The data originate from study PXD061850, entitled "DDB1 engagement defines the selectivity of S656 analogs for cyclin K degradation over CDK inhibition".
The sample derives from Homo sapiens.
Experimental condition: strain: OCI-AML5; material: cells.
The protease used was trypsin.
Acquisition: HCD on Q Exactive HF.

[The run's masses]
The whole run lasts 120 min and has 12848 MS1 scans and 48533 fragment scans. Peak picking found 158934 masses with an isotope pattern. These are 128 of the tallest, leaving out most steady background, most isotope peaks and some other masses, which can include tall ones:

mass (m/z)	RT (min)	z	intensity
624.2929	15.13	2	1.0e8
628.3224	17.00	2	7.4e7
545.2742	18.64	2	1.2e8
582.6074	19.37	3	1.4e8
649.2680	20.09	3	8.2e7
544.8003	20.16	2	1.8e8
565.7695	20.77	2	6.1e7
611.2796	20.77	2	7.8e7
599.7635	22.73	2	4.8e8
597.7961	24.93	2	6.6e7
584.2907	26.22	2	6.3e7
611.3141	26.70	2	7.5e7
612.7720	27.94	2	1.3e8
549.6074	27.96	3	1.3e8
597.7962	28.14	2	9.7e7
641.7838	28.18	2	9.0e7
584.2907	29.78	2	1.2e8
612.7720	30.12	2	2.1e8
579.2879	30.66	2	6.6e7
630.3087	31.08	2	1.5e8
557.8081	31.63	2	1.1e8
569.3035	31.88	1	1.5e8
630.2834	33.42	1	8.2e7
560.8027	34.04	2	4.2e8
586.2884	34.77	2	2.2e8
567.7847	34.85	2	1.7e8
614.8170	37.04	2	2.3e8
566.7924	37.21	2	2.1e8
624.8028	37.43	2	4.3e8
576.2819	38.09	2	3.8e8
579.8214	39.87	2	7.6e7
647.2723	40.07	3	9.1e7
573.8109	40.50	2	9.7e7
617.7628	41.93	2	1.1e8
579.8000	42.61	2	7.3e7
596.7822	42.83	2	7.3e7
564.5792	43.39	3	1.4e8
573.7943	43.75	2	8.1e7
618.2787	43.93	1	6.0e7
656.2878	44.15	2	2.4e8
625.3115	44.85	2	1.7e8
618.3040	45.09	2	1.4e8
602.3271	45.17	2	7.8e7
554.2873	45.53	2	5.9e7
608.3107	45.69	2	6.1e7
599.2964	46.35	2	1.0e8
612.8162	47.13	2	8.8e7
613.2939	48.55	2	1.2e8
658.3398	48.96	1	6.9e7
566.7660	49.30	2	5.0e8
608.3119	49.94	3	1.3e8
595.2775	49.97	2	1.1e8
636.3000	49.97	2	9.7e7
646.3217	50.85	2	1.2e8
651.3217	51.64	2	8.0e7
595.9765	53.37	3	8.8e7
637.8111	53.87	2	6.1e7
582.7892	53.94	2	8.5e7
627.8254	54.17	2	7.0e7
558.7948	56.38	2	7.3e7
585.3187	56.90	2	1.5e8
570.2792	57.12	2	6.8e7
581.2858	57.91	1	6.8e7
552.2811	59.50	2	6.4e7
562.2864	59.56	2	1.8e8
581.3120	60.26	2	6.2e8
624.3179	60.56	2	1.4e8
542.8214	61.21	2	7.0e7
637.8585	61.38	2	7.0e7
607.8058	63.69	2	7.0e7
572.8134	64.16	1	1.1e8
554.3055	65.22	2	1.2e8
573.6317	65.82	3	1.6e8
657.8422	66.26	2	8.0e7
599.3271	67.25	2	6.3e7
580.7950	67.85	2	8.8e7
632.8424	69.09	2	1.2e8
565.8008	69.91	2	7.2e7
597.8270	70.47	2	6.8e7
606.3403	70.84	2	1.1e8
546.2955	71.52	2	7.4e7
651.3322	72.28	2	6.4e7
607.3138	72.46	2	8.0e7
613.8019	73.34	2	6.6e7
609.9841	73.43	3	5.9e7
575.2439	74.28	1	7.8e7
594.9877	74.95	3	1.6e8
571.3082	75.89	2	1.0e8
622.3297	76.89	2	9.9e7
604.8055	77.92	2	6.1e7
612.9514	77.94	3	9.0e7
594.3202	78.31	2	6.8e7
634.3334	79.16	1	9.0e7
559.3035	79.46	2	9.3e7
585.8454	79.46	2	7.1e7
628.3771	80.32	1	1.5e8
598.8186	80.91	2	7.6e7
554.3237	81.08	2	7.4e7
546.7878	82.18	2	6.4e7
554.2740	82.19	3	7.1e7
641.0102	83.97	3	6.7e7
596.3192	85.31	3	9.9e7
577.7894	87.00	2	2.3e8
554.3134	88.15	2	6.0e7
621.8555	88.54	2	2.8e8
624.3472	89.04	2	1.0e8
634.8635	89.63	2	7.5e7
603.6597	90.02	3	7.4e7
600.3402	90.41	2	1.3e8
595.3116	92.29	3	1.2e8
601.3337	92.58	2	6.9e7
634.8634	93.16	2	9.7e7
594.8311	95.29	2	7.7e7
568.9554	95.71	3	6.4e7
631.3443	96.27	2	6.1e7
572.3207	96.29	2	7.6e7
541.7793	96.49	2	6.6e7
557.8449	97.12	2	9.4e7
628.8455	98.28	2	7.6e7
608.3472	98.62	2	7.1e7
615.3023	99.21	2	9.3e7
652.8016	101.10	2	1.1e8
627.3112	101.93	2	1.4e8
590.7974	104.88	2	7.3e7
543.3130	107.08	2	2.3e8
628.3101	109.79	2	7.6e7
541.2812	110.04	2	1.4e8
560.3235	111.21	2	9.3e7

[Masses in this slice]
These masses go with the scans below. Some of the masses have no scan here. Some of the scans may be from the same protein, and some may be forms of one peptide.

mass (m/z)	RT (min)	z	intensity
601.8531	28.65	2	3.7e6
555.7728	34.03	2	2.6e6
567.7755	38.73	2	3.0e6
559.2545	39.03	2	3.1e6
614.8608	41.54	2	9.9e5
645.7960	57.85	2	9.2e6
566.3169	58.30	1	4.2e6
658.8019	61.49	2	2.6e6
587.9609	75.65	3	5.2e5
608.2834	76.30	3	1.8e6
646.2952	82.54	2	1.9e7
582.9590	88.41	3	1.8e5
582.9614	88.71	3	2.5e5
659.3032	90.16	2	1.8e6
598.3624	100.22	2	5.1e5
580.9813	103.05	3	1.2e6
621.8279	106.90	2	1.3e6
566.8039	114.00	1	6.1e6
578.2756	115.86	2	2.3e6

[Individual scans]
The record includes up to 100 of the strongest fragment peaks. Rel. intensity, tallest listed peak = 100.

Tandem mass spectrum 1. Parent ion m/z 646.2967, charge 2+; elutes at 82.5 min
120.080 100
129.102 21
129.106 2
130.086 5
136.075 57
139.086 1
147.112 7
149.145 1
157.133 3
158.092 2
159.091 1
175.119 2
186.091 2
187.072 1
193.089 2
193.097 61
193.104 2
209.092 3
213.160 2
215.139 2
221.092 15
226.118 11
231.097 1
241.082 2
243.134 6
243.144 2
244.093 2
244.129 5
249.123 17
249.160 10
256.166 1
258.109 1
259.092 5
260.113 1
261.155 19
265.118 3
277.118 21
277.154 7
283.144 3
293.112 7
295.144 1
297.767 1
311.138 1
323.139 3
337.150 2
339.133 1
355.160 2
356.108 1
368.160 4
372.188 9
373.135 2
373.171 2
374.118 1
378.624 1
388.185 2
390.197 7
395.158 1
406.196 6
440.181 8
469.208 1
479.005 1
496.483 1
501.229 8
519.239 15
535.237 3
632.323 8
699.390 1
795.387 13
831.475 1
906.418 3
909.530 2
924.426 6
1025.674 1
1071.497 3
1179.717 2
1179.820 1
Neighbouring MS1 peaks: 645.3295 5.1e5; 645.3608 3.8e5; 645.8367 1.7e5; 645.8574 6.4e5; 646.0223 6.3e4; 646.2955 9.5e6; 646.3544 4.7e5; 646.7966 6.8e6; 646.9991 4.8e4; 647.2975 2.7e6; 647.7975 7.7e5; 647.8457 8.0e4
Peptide matches:
- GYFEYIEENK, 0.99
Source protein: Heterogeneous nuclear ribonucleoprotein U (HNRNPU, Q00839)
Peak identities:
120.080  F immonium
193.097  a2
136.075  Y immonium
129.102  y1-H2O
277.118  FE internal
261.155  y2
249.123  FE-CO internal
519.239  y4
221.092  b2
795.387  y6
249.160  YI-CO internal
372.188  y3-H2O
440.181  YFE internal
501.229  y4-H2O
632.323  y5
390.197  y3
147.112  y1
293.112  EY internal
277.154  YI internal
924.426  y7
243.134  IE internal
406.196  EYI internal
244.129  y2-NH3
130.086  y1-NH3
259.092  EE internal
368.160  b3
1071.497  y8
265.118  EY-CO internal
283.144  YF-CO internal
535.237  EYIE internal
906.418  y7-H2O
241.082  EE-H2O internal
388.185  EYI-H2O internal
244.093  EN internal
243.144  y2-H2O
373.135  EEN internal
215.139  IE-CO internal
373.171  y3-NH3
311.138  YF internal
231.097  EE-CO internal

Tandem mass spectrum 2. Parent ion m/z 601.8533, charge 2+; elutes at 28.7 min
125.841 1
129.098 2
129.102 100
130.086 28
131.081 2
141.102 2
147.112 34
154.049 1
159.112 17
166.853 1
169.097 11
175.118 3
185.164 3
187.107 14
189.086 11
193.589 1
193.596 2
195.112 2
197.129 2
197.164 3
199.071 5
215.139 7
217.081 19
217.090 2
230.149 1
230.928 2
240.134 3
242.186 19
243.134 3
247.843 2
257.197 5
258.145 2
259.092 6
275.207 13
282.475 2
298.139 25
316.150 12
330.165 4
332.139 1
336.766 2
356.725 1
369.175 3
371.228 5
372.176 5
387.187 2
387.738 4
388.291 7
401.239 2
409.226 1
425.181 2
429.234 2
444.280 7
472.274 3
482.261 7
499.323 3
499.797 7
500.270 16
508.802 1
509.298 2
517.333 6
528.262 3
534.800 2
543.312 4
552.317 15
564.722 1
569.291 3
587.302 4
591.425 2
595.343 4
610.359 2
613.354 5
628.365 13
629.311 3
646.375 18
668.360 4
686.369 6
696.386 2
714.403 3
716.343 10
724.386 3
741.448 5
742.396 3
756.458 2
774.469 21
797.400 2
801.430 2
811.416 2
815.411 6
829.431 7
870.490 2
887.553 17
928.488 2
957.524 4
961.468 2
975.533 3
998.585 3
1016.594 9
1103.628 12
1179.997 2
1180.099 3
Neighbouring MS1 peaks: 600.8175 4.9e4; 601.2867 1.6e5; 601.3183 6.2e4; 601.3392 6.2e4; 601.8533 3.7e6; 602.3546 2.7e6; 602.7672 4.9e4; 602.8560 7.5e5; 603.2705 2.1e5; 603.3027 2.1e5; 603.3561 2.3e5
Peptide matches:
- VSELKEELKK, 0.99
Source protein: Heterogeneous nuclear ribonucleoprotein U (HNRNPU, Q00839)
Peak identities:
129.102  y1-H2O
147.112  y1
130.086  y1-NH3
298.139  b3-H2O
774.469  y6
242.186  LK internal
217.081  SE internal
646.375  y5
887.553  y7
159.112  a2
500.270  ELKE internal
552.317  y9++
187.107  b2
628.365  y5-H2O
275.207  y2
316.150  b3
1103.628  y9
169.097  b2-H2O
189.086  SE-CO internal
1016.594  y8
444.280  y7++
499.797  y8-H2O++
215.139  EL-CO internal
388.291  y3
517.333  y4
815.411  b7
686.369  b6
259.092  EE internal
199.071  SE-H2O internal
257.197  y2-H2O
371.228  ELK internal
372.176  EEL internal
330.165  SEL internal
387.738  y6++
668.360  b6-H2O
543.312  y9-H2O++
240.134  KE-H2O internal
243.134  EL internal
998.585  y8-H2O
369.175  KEE-H2O internal
499.323  y4-H2O
258.145  KE internal
429.234  b4
401.239  a4
756.458  y6-H2O
797.400  b7-H2O
928.488  b8
387.187  KEE internal
508.802  y8++
230.149  KE-CO internal

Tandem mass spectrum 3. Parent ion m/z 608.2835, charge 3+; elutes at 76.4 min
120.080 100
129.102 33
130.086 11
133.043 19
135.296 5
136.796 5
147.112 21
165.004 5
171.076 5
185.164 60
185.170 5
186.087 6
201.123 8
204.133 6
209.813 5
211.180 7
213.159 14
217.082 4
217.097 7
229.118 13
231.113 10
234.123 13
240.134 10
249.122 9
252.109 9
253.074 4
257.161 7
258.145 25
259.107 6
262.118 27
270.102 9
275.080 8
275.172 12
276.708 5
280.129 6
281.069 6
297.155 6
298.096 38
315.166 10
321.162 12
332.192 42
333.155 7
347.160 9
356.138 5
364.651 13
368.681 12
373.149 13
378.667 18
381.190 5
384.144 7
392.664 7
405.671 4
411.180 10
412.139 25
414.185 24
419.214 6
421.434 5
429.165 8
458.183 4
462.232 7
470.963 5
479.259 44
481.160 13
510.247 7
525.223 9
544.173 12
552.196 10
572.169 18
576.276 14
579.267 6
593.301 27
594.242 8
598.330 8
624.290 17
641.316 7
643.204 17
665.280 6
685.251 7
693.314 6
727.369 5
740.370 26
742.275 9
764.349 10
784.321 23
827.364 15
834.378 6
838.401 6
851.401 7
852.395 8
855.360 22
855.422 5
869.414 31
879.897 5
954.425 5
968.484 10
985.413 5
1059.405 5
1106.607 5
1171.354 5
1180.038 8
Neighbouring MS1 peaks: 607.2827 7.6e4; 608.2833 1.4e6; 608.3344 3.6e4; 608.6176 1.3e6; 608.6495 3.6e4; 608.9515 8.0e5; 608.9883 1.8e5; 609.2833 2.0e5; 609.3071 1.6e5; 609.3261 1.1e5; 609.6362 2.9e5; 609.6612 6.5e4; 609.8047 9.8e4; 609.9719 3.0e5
Peptide matches:
- VLC(+57.02)HNC(+57.02)AVEFNFGQK, 0.99
Source protein: Heterogeneous nuclear ribonucleoprotein U (HNRNPU, Q00839)
Peak identities:
120.080  F immonium
185.164  a2
479.259  y4
332.192  y3
298.096  C(+57.02)H internal
129.102  y1-H2O
869.414  y7
593.301  y5
262.118  FN internal
740.370  y6
412.139  C(+57.02)HN internal
258.145  y2-NH3
784.321  b6
855.360  b7
147.112  y1
133.043  C(cam) immonium
572.169  C(+57.02)HNC(+57.02) internal
624.290  b5
827.364  a7
576.276  y5-NH3
213.159  b2
229.118  VE internal
234.123  FN-CO internal
275.172  y2
130.086  y1-NH3
411.180  LC(+57.02)H internal
968.484  y8
315.166  y3-NH3
240.134  y4++
252.109  HN internal
270.102  C(+57.02)H-CO internal
525.223  LC(+57.02)HN internal
275.080  NC(+57.02) internal
201.123  VE-CO internal
851.401  y7-H2O
333.155  FGQ internal
510.247  b4
257.161  y2-H2O
392.664  b6++
462.232  y4-NH3
297.155  y5++
186.087  GQ internal
954.425  b8

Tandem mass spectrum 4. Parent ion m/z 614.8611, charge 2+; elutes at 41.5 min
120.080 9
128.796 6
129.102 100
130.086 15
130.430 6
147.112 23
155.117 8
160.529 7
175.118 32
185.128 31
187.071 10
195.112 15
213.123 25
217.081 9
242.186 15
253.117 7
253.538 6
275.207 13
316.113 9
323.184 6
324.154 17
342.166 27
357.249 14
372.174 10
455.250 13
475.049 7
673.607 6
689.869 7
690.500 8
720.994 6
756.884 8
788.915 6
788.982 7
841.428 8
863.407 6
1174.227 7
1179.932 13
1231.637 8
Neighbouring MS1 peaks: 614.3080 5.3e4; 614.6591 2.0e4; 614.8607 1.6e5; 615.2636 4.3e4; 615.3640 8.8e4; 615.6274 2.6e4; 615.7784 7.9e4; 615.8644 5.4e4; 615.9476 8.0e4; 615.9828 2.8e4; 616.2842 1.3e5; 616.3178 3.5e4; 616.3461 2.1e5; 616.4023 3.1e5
Against scan 2, this peptide measures about 26.02 Da heavier. Shared peaks include that scan's y1 and y2. Moved by the same mass: that scan's b2 to 213.123, b3 to 342.166, b4 to 455.250, b7 to 841.428.
Peptide matches:
- (+26.02)-VSELKEELKK, 0.85
Source protein: Heterogeneous nuclear ribonucleoprotein U (HNRNPU, Q00839)
Peak identities:
129.102  y1-H2O
185.128  a2
342.166  b3
213.123  b2
147.112  y1
324.154  b3-H2O
130.086  y1-NH3
195.112  b2-H2O
275.207  y2
455.250  b4
372.174  EEL internal
841.428  b7

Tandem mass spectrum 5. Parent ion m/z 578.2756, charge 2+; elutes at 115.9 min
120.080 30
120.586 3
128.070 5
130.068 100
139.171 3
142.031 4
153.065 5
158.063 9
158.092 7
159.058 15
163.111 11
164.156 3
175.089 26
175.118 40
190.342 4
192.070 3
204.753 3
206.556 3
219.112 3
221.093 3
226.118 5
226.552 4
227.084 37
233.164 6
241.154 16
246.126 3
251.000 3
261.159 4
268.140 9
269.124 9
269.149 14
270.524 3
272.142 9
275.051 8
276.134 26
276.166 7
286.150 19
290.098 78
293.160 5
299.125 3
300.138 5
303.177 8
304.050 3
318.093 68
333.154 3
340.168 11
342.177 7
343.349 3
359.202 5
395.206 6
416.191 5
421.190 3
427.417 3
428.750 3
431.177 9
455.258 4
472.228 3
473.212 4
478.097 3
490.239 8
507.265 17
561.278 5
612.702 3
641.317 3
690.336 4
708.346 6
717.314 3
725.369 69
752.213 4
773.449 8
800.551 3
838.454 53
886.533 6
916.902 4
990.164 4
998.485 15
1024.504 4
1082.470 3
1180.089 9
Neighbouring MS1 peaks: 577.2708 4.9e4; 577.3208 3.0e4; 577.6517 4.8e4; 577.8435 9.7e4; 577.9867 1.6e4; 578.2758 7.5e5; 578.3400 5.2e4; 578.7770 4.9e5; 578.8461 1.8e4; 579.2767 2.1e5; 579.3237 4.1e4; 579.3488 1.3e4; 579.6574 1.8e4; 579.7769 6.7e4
Peptide matches:
- (+26.02)-MC(+57.02)LFAGFQR, 0.90
Source protein: Heterogeneous nuclear ribonucleoprotein U (HNRNPU, Q00839)
Peak identities:
130.068  a1
290.098  a2
725.369  y6
318.093  b2
838.454  y7
175.118  y1
120.080  F immonium
276.134  FQ internal
286.150  y2-NH3
507.265  y4
998.485  y8
158.063  b1
431.177  b3
490.239  y4-NH3
303.177  y2
158.092  y1-NH3
708.346  y6-NH3
233.164  LF-CO internal
561.278  y5-NH3
261.159  LF internal
333.154  GFQ internal
421.190  C(+57.02)LF internal
219.112  FA internal

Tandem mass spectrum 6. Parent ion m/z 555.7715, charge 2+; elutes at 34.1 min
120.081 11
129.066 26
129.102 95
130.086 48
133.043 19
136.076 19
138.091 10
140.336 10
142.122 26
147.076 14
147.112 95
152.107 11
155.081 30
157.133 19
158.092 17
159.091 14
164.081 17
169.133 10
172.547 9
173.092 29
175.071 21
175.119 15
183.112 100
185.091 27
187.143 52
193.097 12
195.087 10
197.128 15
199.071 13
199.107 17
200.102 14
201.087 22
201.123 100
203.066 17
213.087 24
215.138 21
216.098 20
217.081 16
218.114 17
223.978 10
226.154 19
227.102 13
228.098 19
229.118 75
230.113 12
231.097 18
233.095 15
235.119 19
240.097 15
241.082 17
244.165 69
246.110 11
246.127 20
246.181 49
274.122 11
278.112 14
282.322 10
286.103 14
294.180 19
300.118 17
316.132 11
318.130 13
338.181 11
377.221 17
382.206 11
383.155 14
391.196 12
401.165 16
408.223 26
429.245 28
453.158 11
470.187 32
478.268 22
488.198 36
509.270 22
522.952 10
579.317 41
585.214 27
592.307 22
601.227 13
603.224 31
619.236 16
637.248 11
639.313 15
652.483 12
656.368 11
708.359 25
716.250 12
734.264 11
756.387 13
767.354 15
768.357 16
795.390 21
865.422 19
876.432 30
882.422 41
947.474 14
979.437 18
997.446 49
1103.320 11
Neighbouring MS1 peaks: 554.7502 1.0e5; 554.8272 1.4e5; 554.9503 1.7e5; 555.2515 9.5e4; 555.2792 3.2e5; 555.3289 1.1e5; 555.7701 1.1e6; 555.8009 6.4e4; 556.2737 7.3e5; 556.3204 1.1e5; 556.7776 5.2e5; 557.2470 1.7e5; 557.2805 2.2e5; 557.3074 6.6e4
Peptide matches:
- LDSSETTMVK, 0.99
Source protein: SUMO-activating enzyme subunit 1 (SAE1, Q9UBE0)
Peak identities:
201.123  a2
147.112  y1
129.102  y1-H2O
229.118  b2
997.446  y9
246.181  y2
130.086  y1-NH3
579.317  y5
882.422  y8
708.359  y6
478.268  y4
795.390  y7
979.437  y9-H2O
377.221  y3
300.118  SET-H2O internal
318.130  SET internal

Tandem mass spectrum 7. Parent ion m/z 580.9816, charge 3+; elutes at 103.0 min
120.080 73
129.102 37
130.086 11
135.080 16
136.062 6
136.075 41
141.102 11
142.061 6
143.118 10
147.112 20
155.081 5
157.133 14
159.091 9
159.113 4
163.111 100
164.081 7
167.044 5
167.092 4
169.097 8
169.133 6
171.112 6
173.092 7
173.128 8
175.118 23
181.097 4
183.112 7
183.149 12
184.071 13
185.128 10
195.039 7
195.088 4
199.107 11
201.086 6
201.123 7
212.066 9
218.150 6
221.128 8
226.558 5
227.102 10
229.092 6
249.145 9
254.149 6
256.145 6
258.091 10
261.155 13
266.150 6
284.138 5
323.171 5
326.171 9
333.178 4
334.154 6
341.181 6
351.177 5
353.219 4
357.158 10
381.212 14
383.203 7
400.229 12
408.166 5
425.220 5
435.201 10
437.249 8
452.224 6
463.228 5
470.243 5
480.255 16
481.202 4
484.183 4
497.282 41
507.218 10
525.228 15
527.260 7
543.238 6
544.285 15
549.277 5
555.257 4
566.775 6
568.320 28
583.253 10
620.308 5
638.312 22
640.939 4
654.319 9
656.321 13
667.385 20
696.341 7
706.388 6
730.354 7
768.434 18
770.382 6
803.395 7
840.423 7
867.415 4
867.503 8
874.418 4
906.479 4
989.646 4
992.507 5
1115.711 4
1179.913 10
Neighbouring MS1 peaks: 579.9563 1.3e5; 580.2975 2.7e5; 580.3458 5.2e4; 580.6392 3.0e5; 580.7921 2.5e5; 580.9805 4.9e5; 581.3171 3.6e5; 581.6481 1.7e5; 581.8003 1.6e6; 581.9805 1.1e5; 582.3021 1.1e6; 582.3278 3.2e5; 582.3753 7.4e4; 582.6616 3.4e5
Peptide matches:
- (+26.02)-SSGPTSLFAVTVAPPGAR, 0.75
Source protein: Heterogeneous nuclear ribonucleoprotein U (HNRNPU, Q00839), if the peptide is right
Peak identities:
120.080  F immonium
497.282  y5
568.320  y6
175.118  y1
638.312  b7-H2O
667.385  y7
768.434  y8
480.255  y5-NH3
525.228  b6-H2O
656.321  b7
400.229  y4
249.145  y5++
867.503  y9
173.092  a2
383.203  y4-NH3
803.395  b8
266.150  APP internal
543.238  b6
201.086  b2
323.171  APPG internal

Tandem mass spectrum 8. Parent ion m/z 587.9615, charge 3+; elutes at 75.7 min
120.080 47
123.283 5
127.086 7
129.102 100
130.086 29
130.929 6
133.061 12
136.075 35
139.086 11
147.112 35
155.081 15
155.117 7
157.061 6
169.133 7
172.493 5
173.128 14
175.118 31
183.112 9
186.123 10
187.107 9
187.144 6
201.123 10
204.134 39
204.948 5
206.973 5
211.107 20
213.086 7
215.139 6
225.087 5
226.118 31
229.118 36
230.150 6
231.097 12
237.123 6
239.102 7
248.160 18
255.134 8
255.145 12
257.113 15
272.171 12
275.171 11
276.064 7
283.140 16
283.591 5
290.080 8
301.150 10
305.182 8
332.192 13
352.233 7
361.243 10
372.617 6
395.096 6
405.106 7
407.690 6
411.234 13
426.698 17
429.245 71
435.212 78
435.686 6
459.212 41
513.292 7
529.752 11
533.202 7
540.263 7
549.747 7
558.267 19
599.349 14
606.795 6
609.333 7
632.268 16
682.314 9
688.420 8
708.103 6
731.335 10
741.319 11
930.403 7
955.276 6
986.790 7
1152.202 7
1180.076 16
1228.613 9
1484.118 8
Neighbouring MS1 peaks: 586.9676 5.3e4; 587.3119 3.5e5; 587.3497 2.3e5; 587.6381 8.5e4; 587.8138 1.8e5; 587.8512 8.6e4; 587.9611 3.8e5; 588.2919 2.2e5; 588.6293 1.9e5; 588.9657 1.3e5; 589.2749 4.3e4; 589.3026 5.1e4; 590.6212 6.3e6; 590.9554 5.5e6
Peptide matches:
- KDC(+57.02)EVVM(+57.02)MIGLPGAGK, 0.35
- KDC(+57.02)EVVMM(+57.02)IGLPGAGK, 0.35
Too few site-determining ions to place the modification firmly.
Source protein: Heterogeneous nuclear ribonucleoprotein U (HNRNPU, Q00839), if the peptide is right
Peak identities (best match):
129.102  y1-H2O
429.245  y5
204.134  y2
147.112  y1
226.118  b2-H2O
130.086  y1-NH3
283.140  PGAG internal
632.268  b5
599.349  y7
332.192  y4
275.171  y3
731.335  b6
186.123  y2-H2O
187.107  y2-NH3
533.202  b4
405.106  DC(+57.02)E internal

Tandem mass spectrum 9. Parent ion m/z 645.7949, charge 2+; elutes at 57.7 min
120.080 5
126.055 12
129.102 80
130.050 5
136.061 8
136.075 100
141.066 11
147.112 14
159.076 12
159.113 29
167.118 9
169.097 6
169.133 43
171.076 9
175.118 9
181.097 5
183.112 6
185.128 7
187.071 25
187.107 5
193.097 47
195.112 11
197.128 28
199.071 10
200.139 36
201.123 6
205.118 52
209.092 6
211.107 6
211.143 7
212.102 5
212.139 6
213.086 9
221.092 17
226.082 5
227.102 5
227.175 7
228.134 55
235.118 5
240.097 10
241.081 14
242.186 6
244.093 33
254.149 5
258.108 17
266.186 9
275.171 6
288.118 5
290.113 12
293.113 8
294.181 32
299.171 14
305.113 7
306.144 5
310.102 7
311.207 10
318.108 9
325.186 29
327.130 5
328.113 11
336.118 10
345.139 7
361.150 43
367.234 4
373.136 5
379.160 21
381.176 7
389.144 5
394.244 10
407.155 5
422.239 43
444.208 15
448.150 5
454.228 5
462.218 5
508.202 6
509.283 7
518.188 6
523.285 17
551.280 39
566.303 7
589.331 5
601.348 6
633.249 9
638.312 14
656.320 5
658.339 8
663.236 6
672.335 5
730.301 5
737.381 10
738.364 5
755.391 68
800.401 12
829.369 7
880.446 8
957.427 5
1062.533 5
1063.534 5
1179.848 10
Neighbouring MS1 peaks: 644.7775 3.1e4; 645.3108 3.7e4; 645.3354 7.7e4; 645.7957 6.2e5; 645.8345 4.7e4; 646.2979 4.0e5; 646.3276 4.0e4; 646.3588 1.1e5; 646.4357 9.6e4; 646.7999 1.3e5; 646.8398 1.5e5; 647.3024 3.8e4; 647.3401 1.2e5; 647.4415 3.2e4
Peptide matches:
- ADGYEPPVQESV, 0.99
Source protein: Small ribosomal subunit protein eS1 (RPS3A, P61247)
Peak identities:
136.075  Y immonium
755.391  y7
205.118  y2
422.239  PPVQ internal
551.280  PPVQE internal
244.093  b3
294.181  PPV internal
325.186  PVQ internal
187.071  b2
379.160  a4
444.208  y4-H2O
638.312  PPVQES internal
159.076  a2
737.381  y7-H2O
336.118  DGY internal
633.249  b6
658.339  y6
345.139  QES internal
829.369  b8
518.188  b5-H2O
730.301  b7
454.228  PVQE internal
187.107  y2-H2O
327.130  QES-H2O internal
462.218  y4
957.427  b9
226.082  b3-H2O
407.155  b4
738.364  y7-NH3
389.144  b4-H2O

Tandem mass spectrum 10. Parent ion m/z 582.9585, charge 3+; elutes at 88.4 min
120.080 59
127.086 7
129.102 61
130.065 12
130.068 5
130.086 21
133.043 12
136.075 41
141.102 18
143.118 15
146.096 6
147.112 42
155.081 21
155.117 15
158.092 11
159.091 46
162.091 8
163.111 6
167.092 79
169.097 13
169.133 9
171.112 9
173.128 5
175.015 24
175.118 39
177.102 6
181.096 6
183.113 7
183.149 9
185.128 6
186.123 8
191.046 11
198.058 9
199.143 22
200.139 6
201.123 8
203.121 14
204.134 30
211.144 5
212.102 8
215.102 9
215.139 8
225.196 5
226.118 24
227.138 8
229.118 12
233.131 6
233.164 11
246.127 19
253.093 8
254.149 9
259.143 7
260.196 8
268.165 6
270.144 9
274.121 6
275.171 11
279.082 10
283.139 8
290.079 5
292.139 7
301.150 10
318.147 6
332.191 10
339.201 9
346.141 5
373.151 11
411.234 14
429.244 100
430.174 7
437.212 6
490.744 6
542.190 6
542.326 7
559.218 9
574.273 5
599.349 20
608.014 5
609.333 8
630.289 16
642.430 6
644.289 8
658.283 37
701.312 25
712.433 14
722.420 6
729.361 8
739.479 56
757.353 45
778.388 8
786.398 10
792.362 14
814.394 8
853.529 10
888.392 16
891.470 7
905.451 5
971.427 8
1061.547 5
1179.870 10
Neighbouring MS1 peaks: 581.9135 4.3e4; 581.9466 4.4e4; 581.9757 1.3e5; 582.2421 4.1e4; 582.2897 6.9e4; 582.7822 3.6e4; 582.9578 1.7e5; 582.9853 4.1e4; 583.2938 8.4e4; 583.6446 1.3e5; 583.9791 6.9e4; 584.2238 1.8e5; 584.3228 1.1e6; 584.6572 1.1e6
Peptide matches:
- (+26.02)-KDC(+57.02)EVVMM(+15.99)IGLPGAGK, 0.85
Source protein: Heterogeneous nuclear ribonucleoprotein U (HNRNPU, Q00839)
Peak identities:
429.244  y5
129.102  y1-H2O
757.353  b6
147.112  y1
658.283  b5
204.134  y2
226.118  PGA internal
130.086  y1-NH3
599.349  y7
888.392  b7
630.289  a5
155.117  b1
792.362  b15-NH3++
712.433  y8
133.043  C(cam) immonium
275.171  y3
332.191  y4
559.218  b4
339.201  LPGA internal
270.144  b2
186.123  y2-H2O
729.361  a6
971.427  b8-CH4SO
283.139  PGAG internal
542.326  y6
430.174  b3
542.190  b4-NH3
318.147  M(+15.99)IG internal
268.165  GLP internal

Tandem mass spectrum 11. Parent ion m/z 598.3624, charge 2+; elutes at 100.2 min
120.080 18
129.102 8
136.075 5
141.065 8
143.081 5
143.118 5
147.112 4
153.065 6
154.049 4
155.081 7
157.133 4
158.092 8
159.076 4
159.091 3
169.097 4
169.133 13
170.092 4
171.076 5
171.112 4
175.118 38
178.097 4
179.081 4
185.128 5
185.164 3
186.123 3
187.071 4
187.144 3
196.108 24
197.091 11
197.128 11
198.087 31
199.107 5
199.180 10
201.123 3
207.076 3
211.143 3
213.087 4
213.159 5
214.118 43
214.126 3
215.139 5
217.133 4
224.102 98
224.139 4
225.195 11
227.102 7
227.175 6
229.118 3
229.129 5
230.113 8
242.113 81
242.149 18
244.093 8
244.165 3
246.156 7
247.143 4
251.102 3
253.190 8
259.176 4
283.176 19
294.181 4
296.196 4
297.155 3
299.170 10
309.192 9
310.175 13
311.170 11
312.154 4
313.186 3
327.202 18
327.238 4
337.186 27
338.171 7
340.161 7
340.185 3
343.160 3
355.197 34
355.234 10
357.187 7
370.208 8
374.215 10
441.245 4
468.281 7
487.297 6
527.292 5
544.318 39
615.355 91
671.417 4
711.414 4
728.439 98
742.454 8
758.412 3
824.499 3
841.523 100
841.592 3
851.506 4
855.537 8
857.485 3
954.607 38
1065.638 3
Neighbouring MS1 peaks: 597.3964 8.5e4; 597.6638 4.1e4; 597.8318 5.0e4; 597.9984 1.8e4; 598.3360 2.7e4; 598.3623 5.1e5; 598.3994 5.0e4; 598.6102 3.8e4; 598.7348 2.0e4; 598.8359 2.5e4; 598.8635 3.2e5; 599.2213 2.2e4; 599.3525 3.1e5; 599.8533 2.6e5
Peptide matches:
- (+26.02)-NTLLIAGLQAR, 0.85
Source protein: Dolichyl-diphosphooligosaccharide--protein glycosyltransferase 48 kDa subunit (DDOST, P39656)
Peak identities:
841.523  y8
224.102  b2-H2O
728.439  y7
615.355  y6
242.113  b2
214.118  a2
544.318  y5
175.118  y1
954.607  y9
355.197  b3
337.186  b3-H2O
242.149  LQ internal
327.202  a3
197.128  TL-H2O internal
374.215  y3
299.170  GLQ internal
355.234  LIAG internal
199.180  LL-CO internal
158.092  y1-NH3
141.065  b1
370.208  AGLQ internal
357.187  y3-NH3
468.281  b4
246.156  y2
338.171  b3-NH3
227.175  LL internal
487.297  y4
143.118  GL-CO internal
185.128  IA internal
229.129  y2-NH3
527.292  y5-NH3
215.139  TL internal
157.133  IA-CO internal
711.414  y7-NH3
171.112  GL internal
313.186  LQA internal
187.144  TL-CO internal
824.499  y8-NH3

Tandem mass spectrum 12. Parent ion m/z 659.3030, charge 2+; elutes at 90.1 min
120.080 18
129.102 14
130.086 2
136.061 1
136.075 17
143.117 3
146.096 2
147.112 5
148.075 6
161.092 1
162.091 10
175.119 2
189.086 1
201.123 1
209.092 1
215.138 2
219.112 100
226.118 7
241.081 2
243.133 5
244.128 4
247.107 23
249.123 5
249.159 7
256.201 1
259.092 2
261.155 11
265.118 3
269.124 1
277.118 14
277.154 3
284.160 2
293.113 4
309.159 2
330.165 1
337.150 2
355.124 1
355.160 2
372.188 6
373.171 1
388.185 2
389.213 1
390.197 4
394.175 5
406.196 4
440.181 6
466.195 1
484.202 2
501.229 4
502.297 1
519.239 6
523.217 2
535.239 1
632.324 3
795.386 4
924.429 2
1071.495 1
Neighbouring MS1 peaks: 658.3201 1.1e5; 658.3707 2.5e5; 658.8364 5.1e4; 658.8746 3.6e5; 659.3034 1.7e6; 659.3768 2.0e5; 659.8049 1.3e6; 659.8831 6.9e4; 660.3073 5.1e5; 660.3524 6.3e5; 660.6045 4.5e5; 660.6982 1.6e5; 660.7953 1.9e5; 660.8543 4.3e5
Against scan 1, the neutral mass is about 26.01 Da heavier. Recurring here: scan 1's y1, y2, y3, y4, y5, y6, y7 and y8. Moved by the same mass: that scan's b2 to 247.107, b3 to 394.175.
Peptide matches:
- (+26.02)-GYFEYIEENK, 0.85
Source protein: Heterogeneous nuclear ribonucleoprotein U (HNRNPU, Q00839)
Peak identities:
219.112  a2
247.107  b2
120.080  F immonium
136.075  Y immonium
277.118  FE internal
129.102  y1-H2O
261.155  y2
249.159  YI-CO internal
519.239  y4
372.188  y3-H2O
440.181  YFE internal
394.175  b3
249.123  FE-CO internal
147.112  y1
243.133  IE internal
390.197  y3
795.386  y6
501.229  y4-H2O
293.113  EY internal
244.128  y2-NH3
406.196  EYI internal
632.324  y5
277.154  YI internal
265.118  EY-CO internal
259.092  EE internal
215.138  IE-CO internal
130.086  y1-NH3
523.217  b4
924.429  y7
241.081  EE-H2O internal
388.185  EYI-H2O internal
1071.495  y8
535.239  EYIE internal
373.171  y3-NH3

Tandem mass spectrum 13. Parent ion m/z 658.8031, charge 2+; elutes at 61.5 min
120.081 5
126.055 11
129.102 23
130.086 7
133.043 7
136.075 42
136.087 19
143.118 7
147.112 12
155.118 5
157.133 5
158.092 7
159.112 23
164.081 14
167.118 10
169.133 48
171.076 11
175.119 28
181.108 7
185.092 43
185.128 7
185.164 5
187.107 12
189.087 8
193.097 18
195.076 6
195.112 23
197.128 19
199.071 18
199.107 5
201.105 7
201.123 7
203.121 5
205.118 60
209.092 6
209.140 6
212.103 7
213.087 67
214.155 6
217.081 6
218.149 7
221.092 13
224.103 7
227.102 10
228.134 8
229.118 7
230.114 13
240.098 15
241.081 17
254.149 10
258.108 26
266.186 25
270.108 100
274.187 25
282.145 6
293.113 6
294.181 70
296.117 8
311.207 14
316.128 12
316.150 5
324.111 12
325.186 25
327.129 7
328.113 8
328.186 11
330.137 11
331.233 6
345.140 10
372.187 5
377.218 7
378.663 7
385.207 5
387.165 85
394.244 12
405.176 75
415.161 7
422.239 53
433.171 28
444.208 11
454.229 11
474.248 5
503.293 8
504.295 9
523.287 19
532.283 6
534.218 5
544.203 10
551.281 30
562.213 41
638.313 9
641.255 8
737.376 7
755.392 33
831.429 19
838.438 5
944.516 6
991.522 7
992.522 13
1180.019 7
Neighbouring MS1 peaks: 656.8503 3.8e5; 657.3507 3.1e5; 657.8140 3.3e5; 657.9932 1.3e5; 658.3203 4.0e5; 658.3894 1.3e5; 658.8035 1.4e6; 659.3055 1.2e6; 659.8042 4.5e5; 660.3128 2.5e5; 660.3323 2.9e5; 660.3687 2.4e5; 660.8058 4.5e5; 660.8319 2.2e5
Peptide matches:
- (+26.02)-ADGYEPPVQESV, 0.40
Source protein: Small ribosomal subunit protein eS1 (RPS3A, P61247), if the peptide is right
Peak identities:
270.108  b3
405.176  a4
294.181  PPV internal
213.087  b2
205.118  y2
422.239  PPVQ internal
185.092  a2
136.075  Y immonium
562.213  b5
755.392  y7
551.281  PPVQE internal
433.171  b4
325.186  PVQ internal
187.107  y2-H2O
444.208  y4-H2O
454.229  PVQE internal
544.203  b5-H2O
345.140  QES internal
638.313  PPVQES internal
641.255  b6-H2O
327.129  QES-H2O internal
415.161  b4-H2O
737.376  y7-H2O
195.076  b2-H2O
534.218  a5
316.150  y3-H2O

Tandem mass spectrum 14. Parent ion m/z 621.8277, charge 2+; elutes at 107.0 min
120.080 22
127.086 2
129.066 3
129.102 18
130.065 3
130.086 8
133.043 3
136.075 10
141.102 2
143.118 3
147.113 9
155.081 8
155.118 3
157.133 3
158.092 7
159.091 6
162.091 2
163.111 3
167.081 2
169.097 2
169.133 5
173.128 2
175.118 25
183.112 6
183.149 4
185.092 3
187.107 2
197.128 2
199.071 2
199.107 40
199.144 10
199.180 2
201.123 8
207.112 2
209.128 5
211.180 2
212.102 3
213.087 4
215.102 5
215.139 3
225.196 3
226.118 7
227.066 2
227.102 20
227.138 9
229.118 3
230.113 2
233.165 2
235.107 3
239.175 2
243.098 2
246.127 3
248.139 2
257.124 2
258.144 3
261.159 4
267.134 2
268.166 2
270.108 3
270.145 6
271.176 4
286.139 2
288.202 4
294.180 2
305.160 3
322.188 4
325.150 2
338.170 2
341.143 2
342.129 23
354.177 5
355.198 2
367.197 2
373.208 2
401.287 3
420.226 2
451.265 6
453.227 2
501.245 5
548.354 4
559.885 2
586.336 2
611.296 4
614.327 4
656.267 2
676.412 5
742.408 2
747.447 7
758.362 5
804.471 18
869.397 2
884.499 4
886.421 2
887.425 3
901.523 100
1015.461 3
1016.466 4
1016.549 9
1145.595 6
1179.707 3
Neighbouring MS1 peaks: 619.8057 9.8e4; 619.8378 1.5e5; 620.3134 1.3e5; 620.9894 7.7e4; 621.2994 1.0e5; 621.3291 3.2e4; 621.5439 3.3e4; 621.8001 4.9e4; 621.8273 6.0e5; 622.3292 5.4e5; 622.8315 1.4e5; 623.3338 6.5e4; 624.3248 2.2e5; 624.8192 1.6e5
Peptide matches:
- PEDPGAQFLIR, 0.99
Source protein: SUMO-activating enzyme subunit 1 (SAE1, Q9UBE0)
Peak identities:
901.523  y8
199.107  a2
175.118  y1
342.129  b3
120.080  F immonium
227.102  b2
804.471  y7
1016.549  y9
155.081  PG internal
158.092  y1-NH3
226.118  PGA internal
747.447  y6
1145.595  y10
451.265  y8++
676.412  y5
354.177  PGAQ internal
501.245  PGAQF internal
548.354  y4
884.499  y8-NH3
614.327  PGAQFL internal
213.087  DP internal
288.202  y2
271.176  y2-NH3
261.159  FL internal
270.108  DPG internal
401.287  y3
185.092  DP-CO internal
129.066  GA internal
127.086  PG-CO internal
341.143  DPGA internal
233.165  FL-CO internal
257.124  GAQ internal

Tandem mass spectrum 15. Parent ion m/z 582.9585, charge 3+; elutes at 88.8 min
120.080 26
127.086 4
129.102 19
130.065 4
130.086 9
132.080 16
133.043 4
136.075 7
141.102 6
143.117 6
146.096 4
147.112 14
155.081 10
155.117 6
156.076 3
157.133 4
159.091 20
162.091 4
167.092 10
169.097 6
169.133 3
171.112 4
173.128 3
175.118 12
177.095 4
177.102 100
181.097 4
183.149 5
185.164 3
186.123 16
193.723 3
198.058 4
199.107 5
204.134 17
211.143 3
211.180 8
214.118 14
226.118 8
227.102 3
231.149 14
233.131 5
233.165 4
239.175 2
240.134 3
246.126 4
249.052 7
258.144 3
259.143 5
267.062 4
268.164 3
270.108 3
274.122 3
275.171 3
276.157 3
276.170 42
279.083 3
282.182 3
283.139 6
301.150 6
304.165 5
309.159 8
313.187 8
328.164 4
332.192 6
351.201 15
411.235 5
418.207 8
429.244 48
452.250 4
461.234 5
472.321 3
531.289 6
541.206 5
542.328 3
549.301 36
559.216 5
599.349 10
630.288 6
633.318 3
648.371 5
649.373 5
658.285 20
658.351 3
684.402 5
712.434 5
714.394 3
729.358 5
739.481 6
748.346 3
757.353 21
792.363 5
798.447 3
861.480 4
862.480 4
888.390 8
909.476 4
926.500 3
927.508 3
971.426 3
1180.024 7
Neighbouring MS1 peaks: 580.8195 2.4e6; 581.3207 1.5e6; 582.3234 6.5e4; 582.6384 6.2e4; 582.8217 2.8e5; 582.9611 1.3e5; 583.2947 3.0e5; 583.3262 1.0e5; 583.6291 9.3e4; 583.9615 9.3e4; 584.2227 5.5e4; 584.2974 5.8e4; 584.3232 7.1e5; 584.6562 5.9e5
Same precursor as scan 10 and at about the same time. The peaks in common include that scan's y1, y2, y3, y4, y5, y6, y7 and y8.
Peptide matches:
- (+26.02)-KDC(+57.02)EVVMM(+15.99)IGLPGAGK, 0.65
Source protein: Heterogeneous nuclear ribonucleoprotein U (HNRNPU, Q00839), if the peptide is right
Peak identities:
429.244  y5
757.353  b6
658.285  b5
129.102  y1-H2O
204.134  y2
186.123  y2-H2O
147.112  y1
599.349  y7
130.086  y1-NH3
226.118  PGA internal
888.390  b7
155.117  b1
283.139  PGAG internal
630.288  a5
332.192  y4
559.216  b4
541.206  b4-H2O
792.363  b15-NH3++
729.358  a6
712.434  y8
133.043  C(cam) immonium
258.144  y3-NH3
971.426  b8-CH4SO
275.171  y3
542.328  y6
268.164  GLP internal

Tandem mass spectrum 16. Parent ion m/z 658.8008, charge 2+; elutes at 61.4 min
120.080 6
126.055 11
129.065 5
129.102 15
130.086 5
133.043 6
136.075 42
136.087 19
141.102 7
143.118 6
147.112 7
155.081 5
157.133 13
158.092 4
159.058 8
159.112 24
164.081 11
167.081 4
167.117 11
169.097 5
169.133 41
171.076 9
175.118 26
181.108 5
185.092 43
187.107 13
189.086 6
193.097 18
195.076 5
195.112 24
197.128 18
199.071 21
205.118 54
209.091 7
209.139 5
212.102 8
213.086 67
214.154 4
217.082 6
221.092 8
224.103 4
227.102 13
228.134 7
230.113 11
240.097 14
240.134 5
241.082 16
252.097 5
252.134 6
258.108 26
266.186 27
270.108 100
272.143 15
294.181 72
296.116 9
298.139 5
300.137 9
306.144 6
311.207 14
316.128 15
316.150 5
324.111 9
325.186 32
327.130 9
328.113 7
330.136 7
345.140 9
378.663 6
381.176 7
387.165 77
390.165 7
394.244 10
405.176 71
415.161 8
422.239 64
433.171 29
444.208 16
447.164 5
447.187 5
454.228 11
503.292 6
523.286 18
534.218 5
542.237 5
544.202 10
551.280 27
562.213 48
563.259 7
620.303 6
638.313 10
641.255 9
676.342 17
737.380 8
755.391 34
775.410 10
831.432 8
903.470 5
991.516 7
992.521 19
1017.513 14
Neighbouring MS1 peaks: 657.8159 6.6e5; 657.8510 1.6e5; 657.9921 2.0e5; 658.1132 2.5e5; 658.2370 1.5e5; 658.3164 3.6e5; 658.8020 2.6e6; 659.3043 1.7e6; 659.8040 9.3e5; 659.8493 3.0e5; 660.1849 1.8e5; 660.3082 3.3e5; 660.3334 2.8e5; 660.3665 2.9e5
Peptide matches:
- (+26.02)-ADGYEPPVQESV, 0.40
Source protein: Small ribosomal subunit protein eS1 (RPS3A, P61247), if the peptide is right
Peak identities:
270.108  b3
294.181  PPV internal
405.176  a4
213.086  b2
422.239  PPVQ internal
205.118  y2
562.213  b5
185.092  a2
136.075  Y immonium
755.391  y7
325.186  PVQ internal
433.171  b4
551.280  PPVQE internal
444.208  y4-H2O
187.107  y2-H2O
454.228  PVQE internal
638.313  PPVQES internal
544.202  b5-H2O
345.140  QES internal
327.130  QES-H2O internal
641.255  b6-H2O
415.161  b4-H2O
737.380  y7-H2O
390.165  YEP internal
195.076  b2-H2O
534.218  a5
252.097  b3-H2O
447.187  GYEP internal
316.150  y3-H2O

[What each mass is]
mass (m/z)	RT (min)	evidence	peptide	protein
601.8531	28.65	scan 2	VSELKEELKK	HNRNPU
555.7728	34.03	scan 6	LDSSETTMVK	SAE1
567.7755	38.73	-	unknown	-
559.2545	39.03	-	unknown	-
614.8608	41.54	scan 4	(+26.02)-VSELKEELKK	HNRNPU
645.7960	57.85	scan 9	ADGYEPPVQESV	RPS3A
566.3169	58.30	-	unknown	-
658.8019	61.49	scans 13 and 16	(+26.02)-ADGYEPPVQESV (only a guess)	RPS3A, if the peptide is right
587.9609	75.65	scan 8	KDC(+57.02)EVVM(+57.02)MIGLPGAGK (only a guess)	HNRNPU, if the peptide is right
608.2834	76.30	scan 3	VLC(+57.02)HNC(+57.02)AVEFNFGQK	HNRNPU
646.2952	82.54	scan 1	GYFEYIEENK	HNRNPU
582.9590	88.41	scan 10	(+26.02)-KDC(+57.02)EVVMM(+15.99)IGLPGAGK	HNRNPU
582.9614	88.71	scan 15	(+26.02)-KDC(+57.02)EVVMM(+15.99)IGLPGAGK (uncertain)	HNRNPU, if the peptide is right
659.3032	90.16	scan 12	(+26.02)-GYFEYIEENK	HNRNPU
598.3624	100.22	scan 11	(+26.02)-NTLLIAGLQAR	DDOST
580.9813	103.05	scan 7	(+26.02)-SSGPTSLFAVTVAPPGAR (uncertain)	HNRNPU, if the peptide is right
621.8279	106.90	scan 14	PEDPGAQFLIR	SAE1
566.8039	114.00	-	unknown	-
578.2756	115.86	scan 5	(+26.02)-MC(+57.02)LFAGFQR	HNRNPU

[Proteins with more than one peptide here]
- Scans 1, 2, 3, 4, 5, 10 and 12: 5 peptides of Heterogeneous nuclear ribonucleoprotein U (HNRNPU, Q00839). These scans cover residues 13-22, 256-265, 448-462, 495-510 and 593-601 of its 825 residues. Scans 7, 8 and 15 may belong here too.
- Scans 6 and 14: 2 peptides of SUMO-activating enzyme subunit 1 (SAE1, Q9UBE0). These scans cover residues 73-83 and 199-208 of its 346 residues.